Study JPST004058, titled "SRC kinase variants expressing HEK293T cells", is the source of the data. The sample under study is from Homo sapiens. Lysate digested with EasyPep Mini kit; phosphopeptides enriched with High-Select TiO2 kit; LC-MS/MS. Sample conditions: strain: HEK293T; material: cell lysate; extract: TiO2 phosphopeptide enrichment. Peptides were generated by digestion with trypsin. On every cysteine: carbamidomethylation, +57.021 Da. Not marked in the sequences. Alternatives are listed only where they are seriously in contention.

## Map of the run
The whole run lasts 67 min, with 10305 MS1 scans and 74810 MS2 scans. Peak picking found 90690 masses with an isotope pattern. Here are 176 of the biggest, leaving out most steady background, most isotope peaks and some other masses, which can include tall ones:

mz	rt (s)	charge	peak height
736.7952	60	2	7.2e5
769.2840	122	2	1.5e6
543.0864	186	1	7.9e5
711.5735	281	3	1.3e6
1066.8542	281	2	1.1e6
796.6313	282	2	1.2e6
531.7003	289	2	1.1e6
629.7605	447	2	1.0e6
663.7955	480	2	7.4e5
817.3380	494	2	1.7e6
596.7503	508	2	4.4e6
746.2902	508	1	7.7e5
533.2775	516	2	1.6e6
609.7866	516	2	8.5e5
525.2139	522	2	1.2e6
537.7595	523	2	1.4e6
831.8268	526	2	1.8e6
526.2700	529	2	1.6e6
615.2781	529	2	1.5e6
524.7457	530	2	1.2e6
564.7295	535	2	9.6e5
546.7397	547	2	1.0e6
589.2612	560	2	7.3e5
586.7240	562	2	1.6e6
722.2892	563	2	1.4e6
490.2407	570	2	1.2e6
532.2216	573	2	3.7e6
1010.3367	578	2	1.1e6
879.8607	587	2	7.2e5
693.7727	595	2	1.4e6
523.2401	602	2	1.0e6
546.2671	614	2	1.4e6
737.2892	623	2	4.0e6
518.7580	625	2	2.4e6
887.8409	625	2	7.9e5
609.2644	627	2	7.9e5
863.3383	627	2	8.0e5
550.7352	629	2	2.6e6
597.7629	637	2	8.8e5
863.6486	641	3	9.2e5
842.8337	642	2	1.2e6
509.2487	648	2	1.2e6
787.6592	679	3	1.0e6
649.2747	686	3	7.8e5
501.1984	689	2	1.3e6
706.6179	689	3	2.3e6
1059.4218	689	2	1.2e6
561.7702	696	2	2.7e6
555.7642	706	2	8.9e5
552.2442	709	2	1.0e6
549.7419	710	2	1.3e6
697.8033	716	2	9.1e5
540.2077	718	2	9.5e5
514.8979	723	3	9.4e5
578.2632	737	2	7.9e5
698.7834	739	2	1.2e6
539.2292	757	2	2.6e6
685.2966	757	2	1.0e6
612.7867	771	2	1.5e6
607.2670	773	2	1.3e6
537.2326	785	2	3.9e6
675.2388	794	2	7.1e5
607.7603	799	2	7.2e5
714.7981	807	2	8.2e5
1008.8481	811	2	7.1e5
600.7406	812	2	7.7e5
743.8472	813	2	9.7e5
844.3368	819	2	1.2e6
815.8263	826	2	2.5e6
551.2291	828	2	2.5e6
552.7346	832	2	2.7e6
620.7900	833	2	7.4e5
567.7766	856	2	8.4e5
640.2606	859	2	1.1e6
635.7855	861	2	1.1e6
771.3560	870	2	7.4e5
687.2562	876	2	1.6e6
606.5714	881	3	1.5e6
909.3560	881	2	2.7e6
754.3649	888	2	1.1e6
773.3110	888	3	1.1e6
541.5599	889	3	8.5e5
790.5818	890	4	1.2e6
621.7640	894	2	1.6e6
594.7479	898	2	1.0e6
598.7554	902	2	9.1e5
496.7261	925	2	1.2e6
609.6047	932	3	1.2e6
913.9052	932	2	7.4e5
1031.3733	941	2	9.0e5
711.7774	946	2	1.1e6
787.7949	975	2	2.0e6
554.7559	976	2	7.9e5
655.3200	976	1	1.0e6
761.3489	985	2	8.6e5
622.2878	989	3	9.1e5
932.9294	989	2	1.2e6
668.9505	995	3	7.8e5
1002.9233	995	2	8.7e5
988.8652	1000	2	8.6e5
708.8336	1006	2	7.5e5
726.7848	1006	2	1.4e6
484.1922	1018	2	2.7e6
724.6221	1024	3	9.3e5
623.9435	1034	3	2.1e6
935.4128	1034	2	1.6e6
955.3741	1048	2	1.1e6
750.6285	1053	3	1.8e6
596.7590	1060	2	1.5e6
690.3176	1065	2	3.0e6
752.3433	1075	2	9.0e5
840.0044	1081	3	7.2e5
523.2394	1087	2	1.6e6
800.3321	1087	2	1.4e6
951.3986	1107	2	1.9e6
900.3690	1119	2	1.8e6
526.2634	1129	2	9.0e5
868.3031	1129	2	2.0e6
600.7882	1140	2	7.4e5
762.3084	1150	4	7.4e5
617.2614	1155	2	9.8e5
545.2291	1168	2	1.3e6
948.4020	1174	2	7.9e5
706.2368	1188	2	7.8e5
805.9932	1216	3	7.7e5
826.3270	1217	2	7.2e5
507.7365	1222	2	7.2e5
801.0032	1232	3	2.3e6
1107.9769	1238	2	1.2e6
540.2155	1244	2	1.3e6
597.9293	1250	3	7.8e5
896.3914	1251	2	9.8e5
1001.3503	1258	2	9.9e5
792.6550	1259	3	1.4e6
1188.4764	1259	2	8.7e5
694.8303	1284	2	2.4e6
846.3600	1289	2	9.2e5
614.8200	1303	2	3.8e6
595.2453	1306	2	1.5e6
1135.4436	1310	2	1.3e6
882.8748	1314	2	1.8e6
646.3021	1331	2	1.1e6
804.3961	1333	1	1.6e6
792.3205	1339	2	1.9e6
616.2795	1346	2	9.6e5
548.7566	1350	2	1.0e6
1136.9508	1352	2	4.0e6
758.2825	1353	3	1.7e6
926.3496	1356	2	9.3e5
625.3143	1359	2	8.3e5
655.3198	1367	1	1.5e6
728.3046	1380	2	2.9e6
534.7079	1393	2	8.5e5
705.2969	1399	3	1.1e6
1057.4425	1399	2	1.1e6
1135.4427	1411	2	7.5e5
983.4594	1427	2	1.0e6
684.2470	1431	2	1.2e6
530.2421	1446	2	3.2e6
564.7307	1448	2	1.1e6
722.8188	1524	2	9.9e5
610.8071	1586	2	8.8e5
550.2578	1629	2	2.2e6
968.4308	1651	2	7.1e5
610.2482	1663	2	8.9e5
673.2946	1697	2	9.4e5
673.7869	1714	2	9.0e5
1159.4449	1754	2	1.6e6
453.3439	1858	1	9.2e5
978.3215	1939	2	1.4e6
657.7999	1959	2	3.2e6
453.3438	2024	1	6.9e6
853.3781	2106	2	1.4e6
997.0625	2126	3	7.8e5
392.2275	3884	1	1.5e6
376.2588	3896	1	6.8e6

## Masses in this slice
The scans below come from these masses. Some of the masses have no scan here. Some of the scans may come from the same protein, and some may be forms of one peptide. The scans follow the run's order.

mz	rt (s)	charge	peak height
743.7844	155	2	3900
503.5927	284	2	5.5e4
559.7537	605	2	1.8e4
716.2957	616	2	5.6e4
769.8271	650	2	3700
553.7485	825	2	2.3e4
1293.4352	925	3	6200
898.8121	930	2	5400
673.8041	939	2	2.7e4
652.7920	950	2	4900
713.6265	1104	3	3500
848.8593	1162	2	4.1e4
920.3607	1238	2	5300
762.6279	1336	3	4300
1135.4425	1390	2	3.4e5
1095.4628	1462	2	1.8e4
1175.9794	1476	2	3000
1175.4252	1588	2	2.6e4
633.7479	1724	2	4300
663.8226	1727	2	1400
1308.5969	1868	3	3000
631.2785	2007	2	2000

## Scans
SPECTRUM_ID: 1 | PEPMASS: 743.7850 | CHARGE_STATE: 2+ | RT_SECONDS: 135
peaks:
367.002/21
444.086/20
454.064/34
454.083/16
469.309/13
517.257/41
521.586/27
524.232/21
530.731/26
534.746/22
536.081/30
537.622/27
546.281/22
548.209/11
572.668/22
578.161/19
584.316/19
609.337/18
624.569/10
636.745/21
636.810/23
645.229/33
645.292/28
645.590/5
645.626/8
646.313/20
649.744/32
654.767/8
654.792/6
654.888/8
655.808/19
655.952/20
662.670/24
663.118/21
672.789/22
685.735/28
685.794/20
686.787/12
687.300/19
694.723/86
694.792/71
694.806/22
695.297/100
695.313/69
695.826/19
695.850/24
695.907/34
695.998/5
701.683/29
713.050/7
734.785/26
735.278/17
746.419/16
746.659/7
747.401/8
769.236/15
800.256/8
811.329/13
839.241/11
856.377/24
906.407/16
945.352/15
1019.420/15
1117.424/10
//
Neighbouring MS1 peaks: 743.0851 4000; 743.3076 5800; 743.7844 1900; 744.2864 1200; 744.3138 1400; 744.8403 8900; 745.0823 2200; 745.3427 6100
Interpreted peaks: y4 = 548.21 | y6 +AT(ph) = 800.26 | b6 = 687.30 | prec-H3PO4^2 = 694.79 | prec-H2O^2 = 734.79 | prec-NH3^2 = 735.28 | prec-H3PO4^2 13C = 695.30
Proposed peptide: GWQDVTAT(ph)SAY(ph)K
Confidence in the match: 20%
Also possible: GWQDVT(ph)ATS(ph)AYK [15%]; GWQDVTAT(ph)S(ph)AYK [15%]; GWQDVT(ph)ATSAY(ph)K [10%]
These differ only in where the modification sits.

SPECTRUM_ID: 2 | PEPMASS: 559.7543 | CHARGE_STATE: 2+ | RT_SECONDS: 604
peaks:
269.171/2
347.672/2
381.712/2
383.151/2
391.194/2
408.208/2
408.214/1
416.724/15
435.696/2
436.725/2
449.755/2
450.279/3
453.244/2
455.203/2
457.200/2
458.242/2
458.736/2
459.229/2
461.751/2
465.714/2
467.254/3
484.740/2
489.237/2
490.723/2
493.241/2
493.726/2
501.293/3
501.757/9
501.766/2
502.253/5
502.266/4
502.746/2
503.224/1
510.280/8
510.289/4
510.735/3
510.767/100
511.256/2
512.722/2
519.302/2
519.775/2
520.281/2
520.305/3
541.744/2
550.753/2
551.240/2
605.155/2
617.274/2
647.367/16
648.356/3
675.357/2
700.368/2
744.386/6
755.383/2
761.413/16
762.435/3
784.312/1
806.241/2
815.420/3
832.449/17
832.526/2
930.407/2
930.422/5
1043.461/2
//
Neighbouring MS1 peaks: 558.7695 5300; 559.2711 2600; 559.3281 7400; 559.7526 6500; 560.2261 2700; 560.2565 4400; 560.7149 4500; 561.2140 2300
Interpreted peaks: y3 +FRK = 450.28 | y4 +S(ph) = 617.27 | y7 +ANQ = 930.42 | y7^2 = 465.71 | y4-H3PO4 = 519.30 | y5-H3PO4 = 647.37 | y6-H3PO4 = 761.41 | y7-H3PO4 = 832.45 | y7-H3PO4^2 = 416.72 | y7-NH3^2 = 457.20 | y8-H3PO4^2 = 467.25 | prec-H3PO4^2 = 510.77 | prec-H2O^2 = 550.75 | prec-NH3^2 = 551.24
Proposed peptide: STANQS(ph)FRK
Confidence in the match: 99%

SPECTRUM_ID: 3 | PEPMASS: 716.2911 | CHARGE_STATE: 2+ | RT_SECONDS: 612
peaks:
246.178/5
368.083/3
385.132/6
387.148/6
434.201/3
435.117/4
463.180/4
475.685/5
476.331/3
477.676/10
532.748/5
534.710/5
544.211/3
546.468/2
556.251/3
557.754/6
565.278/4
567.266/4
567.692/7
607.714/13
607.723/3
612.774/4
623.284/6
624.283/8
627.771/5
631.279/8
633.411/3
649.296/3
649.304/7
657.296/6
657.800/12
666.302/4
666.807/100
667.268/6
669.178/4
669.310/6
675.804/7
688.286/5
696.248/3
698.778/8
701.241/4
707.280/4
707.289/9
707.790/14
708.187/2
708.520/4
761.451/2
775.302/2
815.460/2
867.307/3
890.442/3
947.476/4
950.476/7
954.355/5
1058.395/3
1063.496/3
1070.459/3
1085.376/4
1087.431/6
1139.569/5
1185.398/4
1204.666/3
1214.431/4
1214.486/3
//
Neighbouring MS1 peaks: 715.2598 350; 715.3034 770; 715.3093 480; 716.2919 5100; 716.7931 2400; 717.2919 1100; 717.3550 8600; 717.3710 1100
Interpreted peaks: b6 = 624.28 | b7 +Y(ph) = 867.31 | b8 +S = 954.36 | b8^2 = 477.68 | b9 +M = 1085.38 | b10 +E = 1214.43 | b10^2 = 607.72 | prec-H2O^2 = 707.28 | prec-NH3^2 = 707.79
Proposed peptide: HRGSADY(ph)SMEAK
Confidence in the match: 90%

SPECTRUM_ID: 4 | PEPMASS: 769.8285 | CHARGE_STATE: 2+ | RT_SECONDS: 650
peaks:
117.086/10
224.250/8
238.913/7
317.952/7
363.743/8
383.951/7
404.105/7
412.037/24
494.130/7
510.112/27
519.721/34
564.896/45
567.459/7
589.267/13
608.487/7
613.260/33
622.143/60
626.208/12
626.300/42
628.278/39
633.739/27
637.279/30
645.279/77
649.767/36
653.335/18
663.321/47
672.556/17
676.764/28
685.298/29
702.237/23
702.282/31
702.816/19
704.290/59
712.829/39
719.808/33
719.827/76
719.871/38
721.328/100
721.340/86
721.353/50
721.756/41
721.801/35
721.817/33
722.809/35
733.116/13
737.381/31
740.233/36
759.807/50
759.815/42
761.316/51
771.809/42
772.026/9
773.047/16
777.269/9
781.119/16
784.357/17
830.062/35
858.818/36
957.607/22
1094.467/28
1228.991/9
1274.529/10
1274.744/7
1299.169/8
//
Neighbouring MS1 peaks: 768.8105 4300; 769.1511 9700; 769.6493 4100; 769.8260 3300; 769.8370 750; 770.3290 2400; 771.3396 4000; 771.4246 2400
Interpreted peaks: y5 = 721.33 | b5 = 589.27 | b6 +D = 704.29 | y6-H3PO4 = 737.38 | prec-NH3^2 = 761.32
Proposed peptide: VCSELDNNRHS(ph)K
Confidence in the match: 90%

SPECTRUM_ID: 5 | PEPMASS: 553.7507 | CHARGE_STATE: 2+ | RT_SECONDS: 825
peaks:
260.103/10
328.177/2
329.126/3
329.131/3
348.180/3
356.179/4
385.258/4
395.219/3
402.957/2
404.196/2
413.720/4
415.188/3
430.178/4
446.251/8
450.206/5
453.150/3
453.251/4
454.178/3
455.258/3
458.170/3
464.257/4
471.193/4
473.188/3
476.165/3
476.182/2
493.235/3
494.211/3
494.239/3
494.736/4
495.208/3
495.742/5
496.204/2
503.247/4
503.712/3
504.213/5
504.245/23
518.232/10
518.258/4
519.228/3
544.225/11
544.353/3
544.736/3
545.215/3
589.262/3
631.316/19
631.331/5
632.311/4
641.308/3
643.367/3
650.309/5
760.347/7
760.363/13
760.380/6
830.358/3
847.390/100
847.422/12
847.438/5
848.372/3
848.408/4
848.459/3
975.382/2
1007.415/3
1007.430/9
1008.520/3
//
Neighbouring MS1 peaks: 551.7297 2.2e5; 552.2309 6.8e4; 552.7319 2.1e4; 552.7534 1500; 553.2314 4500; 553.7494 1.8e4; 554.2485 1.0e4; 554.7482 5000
Interpreted peaks: y4 = 518.23 | y5 +L = 631.32 | y6 +E = 760.36 | y7 +S = 847.39 | y8 +C = 1007.42 | y8^2 = 504.21 | b2 +VC = 260.10 | b4 +SE = 476.18 | b5 +L = 589.26 | y7-NH3 = 830.36 | y7-H2O^2 = 415.19 | y8-H2O^2 = 495.21 | b3-H2O = 329.13 | b4-H2O = 458.17 | prec-H2O^2 = 544.74
Proposed peptide: VCSELDNNR
Confidence in the match: 99%

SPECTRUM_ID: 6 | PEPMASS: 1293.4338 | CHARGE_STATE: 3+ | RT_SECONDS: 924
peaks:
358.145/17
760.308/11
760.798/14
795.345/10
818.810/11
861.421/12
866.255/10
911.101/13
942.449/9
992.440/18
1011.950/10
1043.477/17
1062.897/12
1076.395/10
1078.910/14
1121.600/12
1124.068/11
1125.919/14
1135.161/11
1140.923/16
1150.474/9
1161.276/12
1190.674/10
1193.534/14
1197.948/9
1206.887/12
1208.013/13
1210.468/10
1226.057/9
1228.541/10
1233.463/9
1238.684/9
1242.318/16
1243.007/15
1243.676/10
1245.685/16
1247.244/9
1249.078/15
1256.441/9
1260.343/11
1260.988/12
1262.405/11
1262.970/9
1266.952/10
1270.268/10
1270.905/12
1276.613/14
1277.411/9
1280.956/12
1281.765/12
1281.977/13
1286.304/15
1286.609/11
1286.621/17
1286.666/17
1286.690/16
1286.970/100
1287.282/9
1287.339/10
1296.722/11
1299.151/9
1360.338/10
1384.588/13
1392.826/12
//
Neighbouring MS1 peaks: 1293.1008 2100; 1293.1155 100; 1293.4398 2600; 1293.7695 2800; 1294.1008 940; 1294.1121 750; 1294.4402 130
Interpreted peaks: nothing assigned
Proposed peptide: unassigned

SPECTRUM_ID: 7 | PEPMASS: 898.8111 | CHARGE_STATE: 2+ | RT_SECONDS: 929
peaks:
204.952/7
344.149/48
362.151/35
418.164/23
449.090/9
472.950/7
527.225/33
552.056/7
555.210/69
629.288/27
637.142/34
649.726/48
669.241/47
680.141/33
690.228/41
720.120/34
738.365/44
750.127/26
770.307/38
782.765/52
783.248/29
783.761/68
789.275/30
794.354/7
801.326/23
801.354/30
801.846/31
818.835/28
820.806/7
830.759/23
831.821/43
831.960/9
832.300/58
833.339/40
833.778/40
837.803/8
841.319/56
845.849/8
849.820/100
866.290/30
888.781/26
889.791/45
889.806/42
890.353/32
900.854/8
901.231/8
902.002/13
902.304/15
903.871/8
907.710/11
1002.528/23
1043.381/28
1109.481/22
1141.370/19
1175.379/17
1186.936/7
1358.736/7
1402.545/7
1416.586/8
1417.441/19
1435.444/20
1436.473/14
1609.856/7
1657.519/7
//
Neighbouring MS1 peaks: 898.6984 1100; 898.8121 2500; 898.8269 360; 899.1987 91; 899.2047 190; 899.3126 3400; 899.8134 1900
Interpreted peaks: y3 +EVD = 362.15 | y9 = 1141.37 | y11^2 +HT = 690.23 | b4 = 418.16 | b5 +H = 555.21 | b10 = 1175.38 | b12 +EM = 1435.44 | b13^2 +E = 782.77 | b14^2 +V = 832.30 | y3-H2O = 344.15 | y9-H3PO4 = 1043.38 | y13-NH3^2 = 789.28 | b12-H2O = 1417.44 | b12-H3PO4^2 = 669.24 | a5 = 527.23 | prec-H3PO4^2 = 849.82 | prec-H2O^2 = 889.81
Proposed peptide: DSSQHTKS(ph)S(ph)GEMEVD
Confidence in the match: 85%
Also possible: DSSQHT(ph)KS(ph)SGEMEVD [5%]
These differ only in where the modification sits.

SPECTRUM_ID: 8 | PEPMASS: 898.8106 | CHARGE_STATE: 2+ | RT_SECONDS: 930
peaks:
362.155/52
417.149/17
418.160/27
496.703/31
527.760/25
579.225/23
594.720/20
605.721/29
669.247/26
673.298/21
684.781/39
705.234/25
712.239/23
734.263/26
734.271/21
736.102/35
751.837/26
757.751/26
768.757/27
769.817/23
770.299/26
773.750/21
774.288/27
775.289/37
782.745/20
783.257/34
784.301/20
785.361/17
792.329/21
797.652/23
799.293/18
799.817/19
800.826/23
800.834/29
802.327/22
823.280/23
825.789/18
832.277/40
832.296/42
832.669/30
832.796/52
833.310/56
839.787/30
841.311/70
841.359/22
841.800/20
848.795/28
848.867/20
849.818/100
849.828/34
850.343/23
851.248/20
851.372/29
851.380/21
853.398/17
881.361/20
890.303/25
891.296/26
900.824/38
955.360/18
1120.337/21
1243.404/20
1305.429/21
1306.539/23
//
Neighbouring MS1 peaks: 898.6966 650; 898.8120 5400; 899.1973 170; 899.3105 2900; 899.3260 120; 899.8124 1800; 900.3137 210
Interpreted peaks: y3 +EVD = 362.16 | y14^2 = 841.31 | b4 = 418.16 | b13^2 = 782.75 | b14^2 +V = 832.30 | y14-NH3^2 = 832.80 | b8-H3PO4 = 853.40 | b12-H3PO4^2 = 669.25 | b13-H2O^2 = 773.75 | b14-H2O^2 = 823.28 | prec-H3PO4^2 = 849.82 | prec-NH3^2 = 890.30
Proposed peptide: DSSQHT(ph)KSS(ph)GEMEVD
Confidence in the match: 35%
Also possible: DSSQHT(ph)KS(ph)SGEMEVD [30%]; DSSQHTKS(ph)S(ph)GEMEVD [15%]; DSS(ph)QHT(ph)KSSGEMEVD [5%]
These differ only in where the modification sits.

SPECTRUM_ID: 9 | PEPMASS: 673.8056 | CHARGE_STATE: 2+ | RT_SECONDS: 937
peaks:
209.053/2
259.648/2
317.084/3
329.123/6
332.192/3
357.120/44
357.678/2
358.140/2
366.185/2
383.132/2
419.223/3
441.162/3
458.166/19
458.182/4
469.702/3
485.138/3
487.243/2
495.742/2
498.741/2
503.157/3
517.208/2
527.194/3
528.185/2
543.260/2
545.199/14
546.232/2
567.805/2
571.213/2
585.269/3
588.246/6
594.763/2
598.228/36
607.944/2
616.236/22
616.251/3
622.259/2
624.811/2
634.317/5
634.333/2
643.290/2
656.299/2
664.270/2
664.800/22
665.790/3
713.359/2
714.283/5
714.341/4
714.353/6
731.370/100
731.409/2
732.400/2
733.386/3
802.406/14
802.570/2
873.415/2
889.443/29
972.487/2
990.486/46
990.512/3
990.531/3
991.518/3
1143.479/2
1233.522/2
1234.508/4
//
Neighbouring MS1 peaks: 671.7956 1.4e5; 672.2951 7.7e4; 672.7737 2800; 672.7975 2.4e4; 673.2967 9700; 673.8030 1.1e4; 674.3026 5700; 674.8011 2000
Interpreted peaks: y3 +QGK = 332.19 | y4 +S = 419.22 | y6 +NT = 634.32 | y7 +P = 731.37 | y7^2 = 366.19 | y8 +A = 802.41 | y9 +S = 889.44 | y10 +T = 990.49 | y10^2 = 495.74 | y11 +Y(ph) = 1233.52 | b2 +LY(ph) = 357.12 | b3 +T = 458.17 | b4 +S = 545.20 | b5 +A = 616.24 | b10 = 1143.48 | y7-H2O = 713.36 | y7-NH3 = 714.34 | y7-NH3^2 = 357.68 | y10-H2O = 972.49 | y10-NH3^2 = 487.24 | b4-H2O = 527.19 | b5-H2O = 598.23 | a2 = 329.12 | a4 = 517.21 | a5 = 588.25 | prec-H3PO4^2 = 624.81 | prec-H2O^2 = 664.80
Proposed peptide: LY(ph)TSAPNTSQGK
Confidence in the match: 99%

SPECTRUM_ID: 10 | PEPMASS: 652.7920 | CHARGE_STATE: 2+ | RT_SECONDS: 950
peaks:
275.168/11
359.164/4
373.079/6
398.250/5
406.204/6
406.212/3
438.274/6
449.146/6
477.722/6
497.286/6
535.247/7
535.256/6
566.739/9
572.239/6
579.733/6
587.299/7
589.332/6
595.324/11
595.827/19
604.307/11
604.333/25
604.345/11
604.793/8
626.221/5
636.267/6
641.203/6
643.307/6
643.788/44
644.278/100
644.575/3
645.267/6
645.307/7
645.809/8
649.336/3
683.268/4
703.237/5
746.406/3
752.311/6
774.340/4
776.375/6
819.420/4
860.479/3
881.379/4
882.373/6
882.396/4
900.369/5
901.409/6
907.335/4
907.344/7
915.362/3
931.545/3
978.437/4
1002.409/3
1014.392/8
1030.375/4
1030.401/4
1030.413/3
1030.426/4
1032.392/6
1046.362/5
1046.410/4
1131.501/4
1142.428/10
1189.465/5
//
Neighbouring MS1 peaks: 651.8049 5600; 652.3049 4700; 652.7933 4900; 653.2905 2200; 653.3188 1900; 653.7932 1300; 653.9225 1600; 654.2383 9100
Interpreted peaks: y2 +QK = 275.17 | y3 +M = 406.21 | y4 +E = 535.26 | y6 +Y(ph)E = 907.34 | b3 +QLR = 398.25 | b7 = 1030.40 | b8^2 +Q = 579.73 | y7-NH3 = 1046.41 | b5-H2O = 752.31 | a7 = 1002.41 | prec-H2O^2 = 643.79 | prec-NH3^2 = 644.28
Proposed peptide: QLRY(ph)EEMQK
Confidence in the match: 99%

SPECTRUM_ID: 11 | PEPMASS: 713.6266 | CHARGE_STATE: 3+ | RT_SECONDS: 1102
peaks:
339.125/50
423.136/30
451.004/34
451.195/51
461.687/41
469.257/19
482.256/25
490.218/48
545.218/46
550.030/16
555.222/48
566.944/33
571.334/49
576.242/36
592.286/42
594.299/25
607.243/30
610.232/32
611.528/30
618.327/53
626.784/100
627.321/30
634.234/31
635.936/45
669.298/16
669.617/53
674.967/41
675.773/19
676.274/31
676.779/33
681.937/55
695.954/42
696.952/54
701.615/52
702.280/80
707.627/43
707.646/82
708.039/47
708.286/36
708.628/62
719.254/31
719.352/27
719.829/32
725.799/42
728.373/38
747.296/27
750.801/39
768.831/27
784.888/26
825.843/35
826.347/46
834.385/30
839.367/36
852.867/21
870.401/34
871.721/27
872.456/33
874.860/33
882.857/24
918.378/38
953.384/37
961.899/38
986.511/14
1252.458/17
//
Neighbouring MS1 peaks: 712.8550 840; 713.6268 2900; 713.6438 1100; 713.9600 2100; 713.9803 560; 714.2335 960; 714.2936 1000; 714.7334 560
Interpreted peaks: y7 = 870.40 | y11^2 = 675.77 | y13^2 +SV = 768.83 | y14^2 +N = 825.84 | y15^2 +N = 882.86 | y16^2 +A = 918.38 | y17^2 +S = 961.90 | y11-H3PO4^2 = 626.78 | y13-H3PO4^2 = 719.83 | y17-NH3^2 = 953.38 | b12-NH3 = 1252.46 | prec-H2O^3 = 707.63 | y11^2 13C = 676.27 | y11^2 13C2 = 676.78 | y14^2 13C = 826.35
Proposed peptide: ESSANNSVS(ph)PSESLRAS(ph)EK
Confidence in the match: 35%
Also possible: ESSANNSVS(ph)PSES(ph)LRASEK [30%]; ESSANNSVS(ph)PS(ph)ESLRASEK [10%]
These differ only in where the modification sits.

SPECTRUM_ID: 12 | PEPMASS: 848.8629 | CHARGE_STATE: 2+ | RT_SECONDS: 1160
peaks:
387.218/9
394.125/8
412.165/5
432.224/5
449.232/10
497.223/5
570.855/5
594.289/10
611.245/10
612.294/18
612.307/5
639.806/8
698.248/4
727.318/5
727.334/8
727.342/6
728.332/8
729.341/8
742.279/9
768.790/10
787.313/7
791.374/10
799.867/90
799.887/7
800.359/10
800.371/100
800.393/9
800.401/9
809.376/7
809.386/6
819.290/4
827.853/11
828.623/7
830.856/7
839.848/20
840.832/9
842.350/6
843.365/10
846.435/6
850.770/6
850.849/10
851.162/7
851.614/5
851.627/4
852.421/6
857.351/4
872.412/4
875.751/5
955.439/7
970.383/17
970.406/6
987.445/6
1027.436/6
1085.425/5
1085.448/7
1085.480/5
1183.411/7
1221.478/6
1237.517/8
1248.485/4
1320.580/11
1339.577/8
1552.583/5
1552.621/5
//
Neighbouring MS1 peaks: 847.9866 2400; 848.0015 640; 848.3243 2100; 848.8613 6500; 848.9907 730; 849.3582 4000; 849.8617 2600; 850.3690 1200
Interpreted peaks: y4 = 449.23 | y5 +Y = 612.29 | y6 +D = 727.32 | y7 +D = 842.35 | y8 +L = 955.44 | b4 = 432.22 | b6 +T(ph)E = 742.28 | b8 +LD = 970.38 | b9 +D = 1085.43 | b10 +Y = 1248.49 | y5-H2O = 594.29 | b8-H3PO4 = 872.41 | b9-H3PO4 = 987.45 | b11-H3PO4 = 1237.52 | prec-H3PO4^2 = 799.87 | prec-H2O^2 = 839.85 | internal DDY = 394.13 | prec-H3PO4^2 13C = 800.37
Proposed peptide: SRSTT(ph)ELDDYSTNK
Confidence in the match: 40%
Also possible: SRS(ph)TTELDDYSTNK [25%]; S(ph)RSTTELDDYSTNK [20%]; SRST(ph)TELDDYSTNK [15%]
These differ only in where the modification sits.

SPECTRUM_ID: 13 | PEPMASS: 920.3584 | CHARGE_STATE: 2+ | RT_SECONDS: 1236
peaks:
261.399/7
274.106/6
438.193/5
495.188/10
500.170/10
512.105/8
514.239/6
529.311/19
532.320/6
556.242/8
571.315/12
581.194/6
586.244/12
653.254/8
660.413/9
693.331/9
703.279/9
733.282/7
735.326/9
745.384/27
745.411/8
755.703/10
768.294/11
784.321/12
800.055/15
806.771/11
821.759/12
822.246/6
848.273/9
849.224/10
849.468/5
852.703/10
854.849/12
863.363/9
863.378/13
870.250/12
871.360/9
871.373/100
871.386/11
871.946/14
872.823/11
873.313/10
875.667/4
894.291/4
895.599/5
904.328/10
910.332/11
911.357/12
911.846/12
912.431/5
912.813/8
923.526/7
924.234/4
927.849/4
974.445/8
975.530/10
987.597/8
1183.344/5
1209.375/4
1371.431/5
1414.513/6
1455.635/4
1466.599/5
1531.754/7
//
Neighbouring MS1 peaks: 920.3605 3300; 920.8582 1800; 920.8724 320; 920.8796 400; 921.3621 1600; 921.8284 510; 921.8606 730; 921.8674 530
Interpreted peaks: y4 = 529.31 | y6 +SE = 745.38 | y8 +ND = 974.45 | b3 +DSA = 274.11 | b6-H3PO4 = 653.25 | b7-H3PO4 = 768.29 | b14-H3PO4^2 = 784.32 | prec-H3PO4^2 = 871.37 | prec-H2O^2 = 911.36 | prec-NH3^2 = 911.85 | internal S(ph)DND = 512.11
Proposed peptide: DSAYFS(ph)DNDSEPEKR
Confidence in the match: 75%
Also possible: DS(ph)AYFSDNDSEPEKR [10%]
These differ only in where the modification sits.

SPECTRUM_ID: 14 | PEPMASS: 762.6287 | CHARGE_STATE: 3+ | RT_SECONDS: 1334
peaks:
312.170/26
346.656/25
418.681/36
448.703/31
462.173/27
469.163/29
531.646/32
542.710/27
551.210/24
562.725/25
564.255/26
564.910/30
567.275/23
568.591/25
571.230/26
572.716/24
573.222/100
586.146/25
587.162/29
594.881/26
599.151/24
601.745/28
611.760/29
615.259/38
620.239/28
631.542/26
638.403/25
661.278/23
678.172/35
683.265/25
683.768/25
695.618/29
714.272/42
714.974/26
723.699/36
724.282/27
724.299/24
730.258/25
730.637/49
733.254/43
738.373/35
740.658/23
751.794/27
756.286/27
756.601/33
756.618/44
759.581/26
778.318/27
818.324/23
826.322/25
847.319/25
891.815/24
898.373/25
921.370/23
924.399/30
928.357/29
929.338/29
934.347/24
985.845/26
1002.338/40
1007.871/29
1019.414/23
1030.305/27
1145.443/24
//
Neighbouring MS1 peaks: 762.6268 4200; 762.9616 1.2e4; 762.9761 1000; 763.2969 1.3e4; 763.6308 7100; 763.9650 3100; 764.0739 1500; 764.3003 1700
Interpreted peaks: y7 = 733.25 | y9 +GG = 847.32 | y10 +S = 934.35 | y13 +PGG = 1145.44 | y13^2 = 573.22 | y14^2 +G = 601.75 | y15^2 +Y = 683.27 | b10 = 921.37 | prec-H2O^3 = 756.62 | y15^2 13C = 683.77
Proposed peptide: NM(ox)GGPYGGGNYGPGGSGGSGGY(ph)GGR
Confidence in the match: 45%
Also possible: NM(ox)GGPYGGGNYGPGGSGGS(ph)GGYGGR [10%]
These differ only in where the modification sits.

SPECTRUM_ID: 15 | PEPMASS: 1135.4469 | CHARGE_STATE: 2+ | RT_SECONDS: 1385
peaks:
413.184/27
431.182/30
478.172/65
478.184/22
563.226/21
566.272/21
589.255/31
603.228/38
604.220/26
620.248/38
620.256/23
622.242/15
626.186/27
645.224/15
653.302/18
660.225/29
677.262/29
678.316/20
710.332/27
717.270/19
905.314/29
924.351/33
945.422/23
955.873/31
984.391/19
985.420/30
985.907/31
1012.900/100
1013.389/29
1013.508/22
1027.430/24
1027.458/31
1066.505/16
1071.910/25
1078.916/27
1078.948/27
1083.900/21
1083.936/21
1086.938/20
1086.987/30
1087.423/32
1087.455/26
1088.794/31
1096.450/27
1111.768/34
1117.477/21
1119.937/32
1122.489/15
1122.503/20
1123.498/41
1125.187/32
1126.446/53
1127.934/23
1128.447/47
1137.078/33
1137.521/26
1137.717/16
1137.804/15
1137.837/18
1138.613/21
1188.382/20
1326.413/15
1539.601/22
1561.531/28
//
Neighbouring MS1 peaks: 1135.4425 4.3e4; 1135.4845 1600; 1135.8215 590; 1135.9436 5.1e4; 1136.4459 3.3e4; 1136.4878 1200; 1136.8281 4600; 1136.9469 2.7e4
Interpreted peaks: y6 = 566.27 | y7 +S = 653.30 | y8 +G = 710.33 | y14 = 1122.49 | y21^2 = 955.87 | y22^2 +G = 984.39 | y23^2 +G = 1012.90 | b6 = 620.25 | b7 +G = 677.26 | b6-NH3 = 603.23 | b8-NH3 = 717.27 | b12-NH3 = 1188.38 | prec-H2O^2 = 1126.45
Proposed peptide: NMGGPYGGGNY(ph)GPGGSGGSGGYGGR
Confidence in the match: 65%
Also possible: NMGGPYGGGNYGPGGS(ph)GGSGGYGGR [15%]; NMGGPY(ph)GGGNYGPGGSGGSGGYGGR [10%]
These differ only in where the modification sits.

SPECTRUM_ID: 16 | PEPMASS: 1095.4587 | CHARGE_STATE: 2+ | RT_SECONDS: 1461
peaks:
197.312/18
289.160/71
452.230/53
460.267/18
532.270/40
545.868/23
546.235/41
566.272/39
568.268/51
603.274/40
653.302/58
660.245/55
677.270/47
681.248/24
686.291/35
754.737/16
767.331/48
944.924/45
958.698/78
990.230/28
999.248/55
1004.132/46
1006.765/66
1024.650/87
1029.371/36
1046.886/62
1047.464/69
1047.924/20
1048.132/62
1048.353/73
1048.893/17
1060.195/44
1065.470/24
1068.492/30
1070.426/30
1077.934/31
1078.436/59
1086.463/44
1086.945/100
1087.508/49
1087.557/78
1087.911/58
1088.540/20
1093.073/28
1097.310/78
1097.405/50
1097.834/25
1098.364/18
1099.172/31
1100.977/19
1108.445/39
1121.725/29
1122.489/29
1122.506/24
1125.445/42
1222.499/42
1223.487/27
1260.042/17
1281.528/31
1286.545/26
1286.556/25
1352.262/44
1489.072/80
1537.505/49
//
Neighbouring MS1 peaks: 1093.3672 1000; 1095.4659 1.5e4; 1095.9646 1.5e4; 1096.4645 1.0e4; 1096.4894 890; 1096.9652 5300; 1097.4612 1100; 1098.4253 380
Interpreted peaks: y3 +GGR = 289.16 | y4 +Y = 452.23 | y6 +GG = 566.27 | y7 +S = 653.30 | y9 +GG = 767.33 | y13 = 1065.47 | y14 +G = 1122.49 | b7 = 677.27 | b12 = 1125.45 | b13 +P = 1222.50 | y13-H2O = 1047.46 | b7-NH3 = 660.25 | prec-H2O^2 = 1086.46 | prec-NH3^2 = 1086.95 | internal PYGGGN = 546.24
Proposed peptide: NMGGPYGGGNYGPGGSGGSGGYGGR
Confidence in the match: 90%

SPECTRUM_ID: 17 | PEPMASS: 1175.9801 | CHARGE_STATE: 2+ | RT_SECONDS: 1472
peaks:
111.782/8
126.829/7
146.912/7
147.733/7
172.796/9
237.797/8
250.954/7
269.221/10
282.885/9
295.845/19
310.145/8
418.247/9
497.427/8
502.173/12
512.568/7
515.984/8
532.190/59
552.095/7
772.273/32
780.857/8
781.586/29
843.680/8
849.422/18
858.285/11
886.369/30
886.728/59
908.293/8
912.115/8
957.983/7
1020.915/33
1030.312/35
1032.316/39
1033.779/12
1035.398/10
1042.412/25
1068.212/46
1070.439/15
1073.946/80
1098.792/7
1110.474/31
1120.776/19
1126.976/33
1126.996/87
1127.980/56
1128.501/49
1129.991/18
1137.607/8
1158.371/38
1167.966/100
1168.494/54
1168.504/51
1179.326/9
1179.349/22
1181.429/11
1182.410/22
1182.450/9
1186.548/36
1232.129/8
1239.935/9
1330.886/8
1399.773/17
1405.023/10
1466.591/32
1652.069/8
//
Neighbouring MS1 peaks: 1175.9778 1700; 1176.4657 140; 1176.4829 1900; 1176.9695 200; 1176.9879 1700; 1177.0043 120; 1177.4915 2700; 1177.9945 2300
Interpreted peaks: y13 = 1466.59 | b4 = 532.19 | b10 = 1070.44 | prec-H3PO4^2 = 1127.00
Proposed peptide: NHLS(ph)PQQGGAT(ph)PQVPSPCCR
Confidence in the match: 45%
Also possible: NHLS(ph)PQQGGATPQVPS(ph)PCCR [15%]
These differ only in where the modification sits.

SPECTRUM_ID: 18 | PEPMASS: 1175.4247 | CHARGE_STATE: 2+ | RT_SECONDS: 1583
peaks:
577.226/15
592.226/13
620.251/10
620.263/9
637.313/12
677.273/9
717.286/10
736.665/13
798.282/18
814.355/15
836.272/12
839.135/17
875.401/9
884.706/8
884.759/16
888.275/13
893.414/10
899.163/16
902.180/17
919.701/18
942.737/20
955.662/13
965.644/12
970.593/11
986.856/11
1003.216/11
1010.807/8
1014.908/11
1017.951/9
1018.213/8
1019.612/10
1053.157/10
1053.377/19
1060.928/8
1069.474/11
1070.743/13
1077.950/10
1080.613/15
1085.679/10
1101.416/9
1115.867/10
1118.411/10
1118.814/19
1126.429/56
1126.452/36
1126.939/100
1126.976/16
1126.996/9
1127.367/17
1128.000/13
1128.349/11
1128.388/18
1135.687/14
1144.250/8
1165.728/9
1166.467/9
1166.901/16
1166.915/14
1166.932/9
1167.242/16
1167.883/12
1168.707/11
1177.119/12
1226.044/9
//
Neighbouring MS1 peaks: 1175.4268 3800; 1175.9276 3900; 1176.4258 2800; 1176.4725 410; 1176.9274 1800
Interpreted peaks: y12 = 1128.35 | y24^2 = 1118.41 | b6 = 620.25 | b7 +G = 677.27 | y21-H2O^2 = 986.86 | prec-H3PO4^2 = 1126.43 | prec-NH3^2 = 1166.92 | prec-H3PO4^2 13C = 1126.94
Proposed peptide: NMGGPYGGGNYGPGGSGGS(ph)GGY(ph)GGR
Confidence in the match: 25%
Also possible: NMGGPYGGGNYGPGGS(ph)GGS(ph)GGYGGR [15%]; NMGGPYGGGNYGPGGS(ph)GGSGGY(ph)GGR [10%]
These differ only in where the modification sits.

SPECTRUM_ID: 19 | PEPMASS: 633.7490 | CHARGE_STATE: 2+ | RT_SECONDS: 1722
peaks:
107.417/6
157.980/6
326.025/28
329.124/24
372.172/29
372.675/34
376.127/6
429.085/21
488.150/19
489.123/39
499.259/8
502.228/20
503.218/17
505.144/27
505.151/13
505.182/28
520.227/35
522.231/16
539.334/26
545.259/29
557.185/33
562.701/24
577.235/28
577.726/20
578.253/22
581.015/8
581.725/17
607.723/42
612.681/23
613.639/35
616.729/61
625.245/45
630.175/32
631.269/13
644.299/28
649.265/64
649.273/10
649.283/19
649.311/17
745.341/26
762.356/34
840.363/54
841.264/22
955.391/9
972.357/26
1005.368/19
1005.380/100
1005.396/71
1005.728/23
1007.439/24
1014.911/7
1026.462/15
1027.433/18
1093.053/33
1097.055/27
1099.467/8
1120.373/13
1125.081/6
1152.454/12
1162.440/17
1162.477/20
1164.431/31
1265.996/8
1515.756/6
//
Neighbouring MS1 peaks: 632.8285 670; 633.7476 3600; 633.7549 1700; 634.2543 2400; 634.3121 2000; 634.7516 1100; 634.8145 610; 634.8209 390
Interpreted peaks: y4 = 520.23 | y5 +E = 649.27 | y6 +L = 762.36 | y7 +Y(ph) = 1005.38 | y8 +F = 1152.45 | b3 +NFY(ph) = 505.15 | b7 = 1005.37 | b8 +D = 1120.37 | y5-H2O = 631.27 | y6-H2O^2 = 372.68 | prec-NH3^2 = 625.25
Proposed peptide: NFY(ph)LEEEDK
Confidence in the match: 99%

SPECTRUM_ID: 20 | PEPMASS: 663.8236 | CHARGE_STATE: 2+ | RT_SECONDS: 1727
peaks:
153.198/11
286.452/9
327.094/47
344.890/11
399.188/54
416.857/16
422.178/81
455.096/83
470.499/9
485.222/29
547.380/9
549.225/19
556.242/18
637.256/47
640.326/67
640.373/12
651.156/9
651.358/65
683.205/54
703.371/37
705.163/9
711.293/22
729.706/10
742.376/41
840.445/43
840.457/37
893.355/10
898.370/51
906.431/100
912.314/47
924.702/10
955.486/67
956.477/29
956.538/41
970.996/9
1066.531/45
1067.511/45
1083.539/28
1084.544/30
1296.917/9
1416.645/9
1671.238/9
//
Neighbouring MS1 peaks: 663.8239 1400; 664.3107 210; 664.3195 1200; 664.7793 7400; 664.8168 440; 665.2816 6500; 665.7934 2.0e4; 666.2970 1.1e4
Interpreted peaks: y6 = 640.33 | y8 +VT = 840.45 | y9 +D = 955.49 | y10 +Q = 1083.54 | y10 13C = 1084.54
Proposed peptide: GWQDVTATSAYK
Confidence in the match: 90%

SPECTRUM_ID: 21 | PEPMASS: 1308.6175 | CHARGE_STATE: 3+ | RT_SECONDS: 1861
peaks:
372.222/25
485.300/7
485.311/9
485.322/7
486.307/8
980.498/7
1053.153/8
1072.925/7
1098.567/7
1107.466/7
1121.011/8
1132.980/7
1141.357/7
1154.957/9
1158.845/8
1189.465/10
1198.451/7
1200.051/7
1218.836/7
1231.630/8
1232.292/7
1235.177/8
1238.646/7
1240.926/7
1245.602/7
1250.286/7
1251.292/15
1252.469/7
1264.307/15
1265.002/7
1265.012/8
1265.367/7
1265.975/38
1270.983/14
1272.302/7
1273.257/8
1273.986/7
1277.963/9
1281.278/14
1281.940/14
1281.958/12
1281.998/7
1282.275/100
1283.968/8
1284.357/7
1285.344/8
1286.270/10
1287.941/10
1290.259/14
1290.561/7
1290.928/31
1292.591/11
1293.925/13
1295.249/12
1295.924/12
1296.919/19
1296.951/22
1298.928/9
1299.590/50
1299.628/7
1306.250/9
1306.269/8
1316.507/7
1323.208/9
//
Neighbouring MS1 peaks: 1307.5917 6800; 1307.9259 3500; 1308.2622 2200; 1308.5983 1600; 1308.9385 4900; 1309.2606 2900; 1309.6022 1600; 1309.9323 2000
Interpreted peaks: nothing assigned
Proposed peptide: not identified

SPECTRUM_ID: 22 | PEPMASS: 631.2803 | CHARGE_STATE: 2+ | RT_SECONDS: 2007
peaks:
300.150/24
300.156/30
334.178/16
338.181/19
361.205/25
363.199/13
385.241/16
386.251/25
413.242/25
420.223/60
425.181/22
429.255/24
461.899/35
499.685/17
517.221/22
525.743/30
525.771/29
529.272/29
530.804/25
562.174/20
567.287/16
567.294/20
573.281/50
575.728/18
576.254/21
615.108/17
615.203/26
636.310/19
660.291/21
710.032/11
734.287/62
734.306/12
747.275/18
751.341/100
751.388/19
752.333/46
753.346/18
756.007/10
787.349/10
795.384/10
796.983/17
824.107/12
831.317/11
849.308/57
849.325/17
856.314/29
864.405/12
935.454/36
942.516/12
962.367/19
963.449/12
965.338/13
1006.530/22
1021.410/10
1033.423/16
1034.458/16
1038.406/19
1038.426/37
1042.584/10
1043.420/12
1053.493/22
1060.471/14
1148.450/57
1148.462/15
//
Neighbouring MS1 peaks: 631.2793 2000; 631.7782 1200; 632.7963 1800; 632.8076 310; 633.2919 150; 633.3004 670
Interpreted peaks: y3 +STR = 363.20 | y4 +G = 420.22 | y5 +F = 567.29 | y6 +S(ph) = 734.29 | y7 +D = 849.31 | y9^2 +AL = 517.22 | y10 +D = 1148.46 | b3 +LDA = 300.16 | b4 +L = 413.24 | y6-H3PO4 = 636.31 | y7-H3PO4 = 751.34 | y9-H3PO4 = 935.45 | y10-H3PO4^2 = 525.74
Proposed peptide: LDALDS(ph)FGSTR
Confidence in the match: 99%

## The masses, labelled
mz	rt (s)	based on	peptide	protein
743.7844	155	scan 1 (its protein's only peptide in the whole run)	GWQDVTAT(ph)SAY(ph)K (only a guess)	TPD52, if the peptide is right (rests on one peptide)
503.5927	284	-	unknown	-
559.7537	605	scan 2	STANQS(ph)FRK	ROCK1
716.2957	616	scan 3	HRGSADY(ph)SMEAK	TLE3
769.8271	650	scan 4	VCSELDNNRHS(ph)K	EPS15
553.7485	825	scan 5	VCSELDNNR	EPS15
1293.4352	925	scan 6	unknown	-
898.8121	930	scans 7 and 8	DSSQHTKS(ph)S(ph)GEMEVD (site uncertain)	HSPA4L
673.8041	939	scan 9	LY(ph)TSAPNTSQGK	DNTTIP2
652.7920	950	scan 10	QLRY(ph)EEMQK	LMO7
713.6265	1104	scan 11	ESSANNSVS(ph)PSESLRAS(ph)EK (only a guess)	TLE3, if the peptide is right
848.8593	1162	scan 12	SRSTT(ph)ELDDYSTNK (site uncertain)	LMO7
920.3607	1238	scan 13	DSAYFS(ph)DNDSEPEKR (site uncertain)	LMTK2
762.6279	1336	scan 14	NM(ox)GGPYGGGNYGPGGSGGSGGY(ph)GGR (only a guess)	HNRNPA2B1, if the peptide is right
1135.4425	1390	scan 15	NMGGPYGGGNY(ph)GPGGSGGSGGYGGR (site uncertain)	HNRNPA2B1
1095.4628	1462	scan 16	NMGGPYGGGNYGPGGSGGSGGYGGR	HNRNPA2B1
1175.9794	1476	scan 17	NHLS(ph)PQQGGAT(ph)PQVPSPCCR (only a guess)	SENP3, if the peptide is right
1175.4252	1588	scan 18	NMGGPYGGGNYGPGGSGGS(ph)GGY(ph)GGR (only a guess)	HNRNPA2B1, if the peptide is right
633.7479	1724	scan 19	NFY(ph)LEEEDK	DNTTIP2
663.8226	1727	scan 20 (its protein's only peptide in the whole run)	GWQDVTATSAYK	TPD52 (rests on one peptide)
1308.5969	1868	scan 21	unknown	-
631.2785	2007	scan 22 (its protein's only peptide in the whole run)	LDALDS(ph)FGSTR	ZC3H7B (rests on one peptide)

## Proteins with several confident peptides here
- Scans 4 and 5: 2 peptides of Epidermal growth factor receptor substrate 15 (EPS15, P42566). These scans cover residues 585-596 of its 896 residues.
- Scans 9 and 19: 2 peptides of Deoxynucleotidyltransferase terminal-interacting protein 2 (DNTTIP2, Q5QJE6). These scans cover residues 426-437 and 502-510 of its 756 residues.
- Scans 10 and 12: 2 peptides of LIM domain only protein 7 (LMO7, Q8WWI1). These scans cover residues 718-726 and 1421-1434 of its 1683 residues.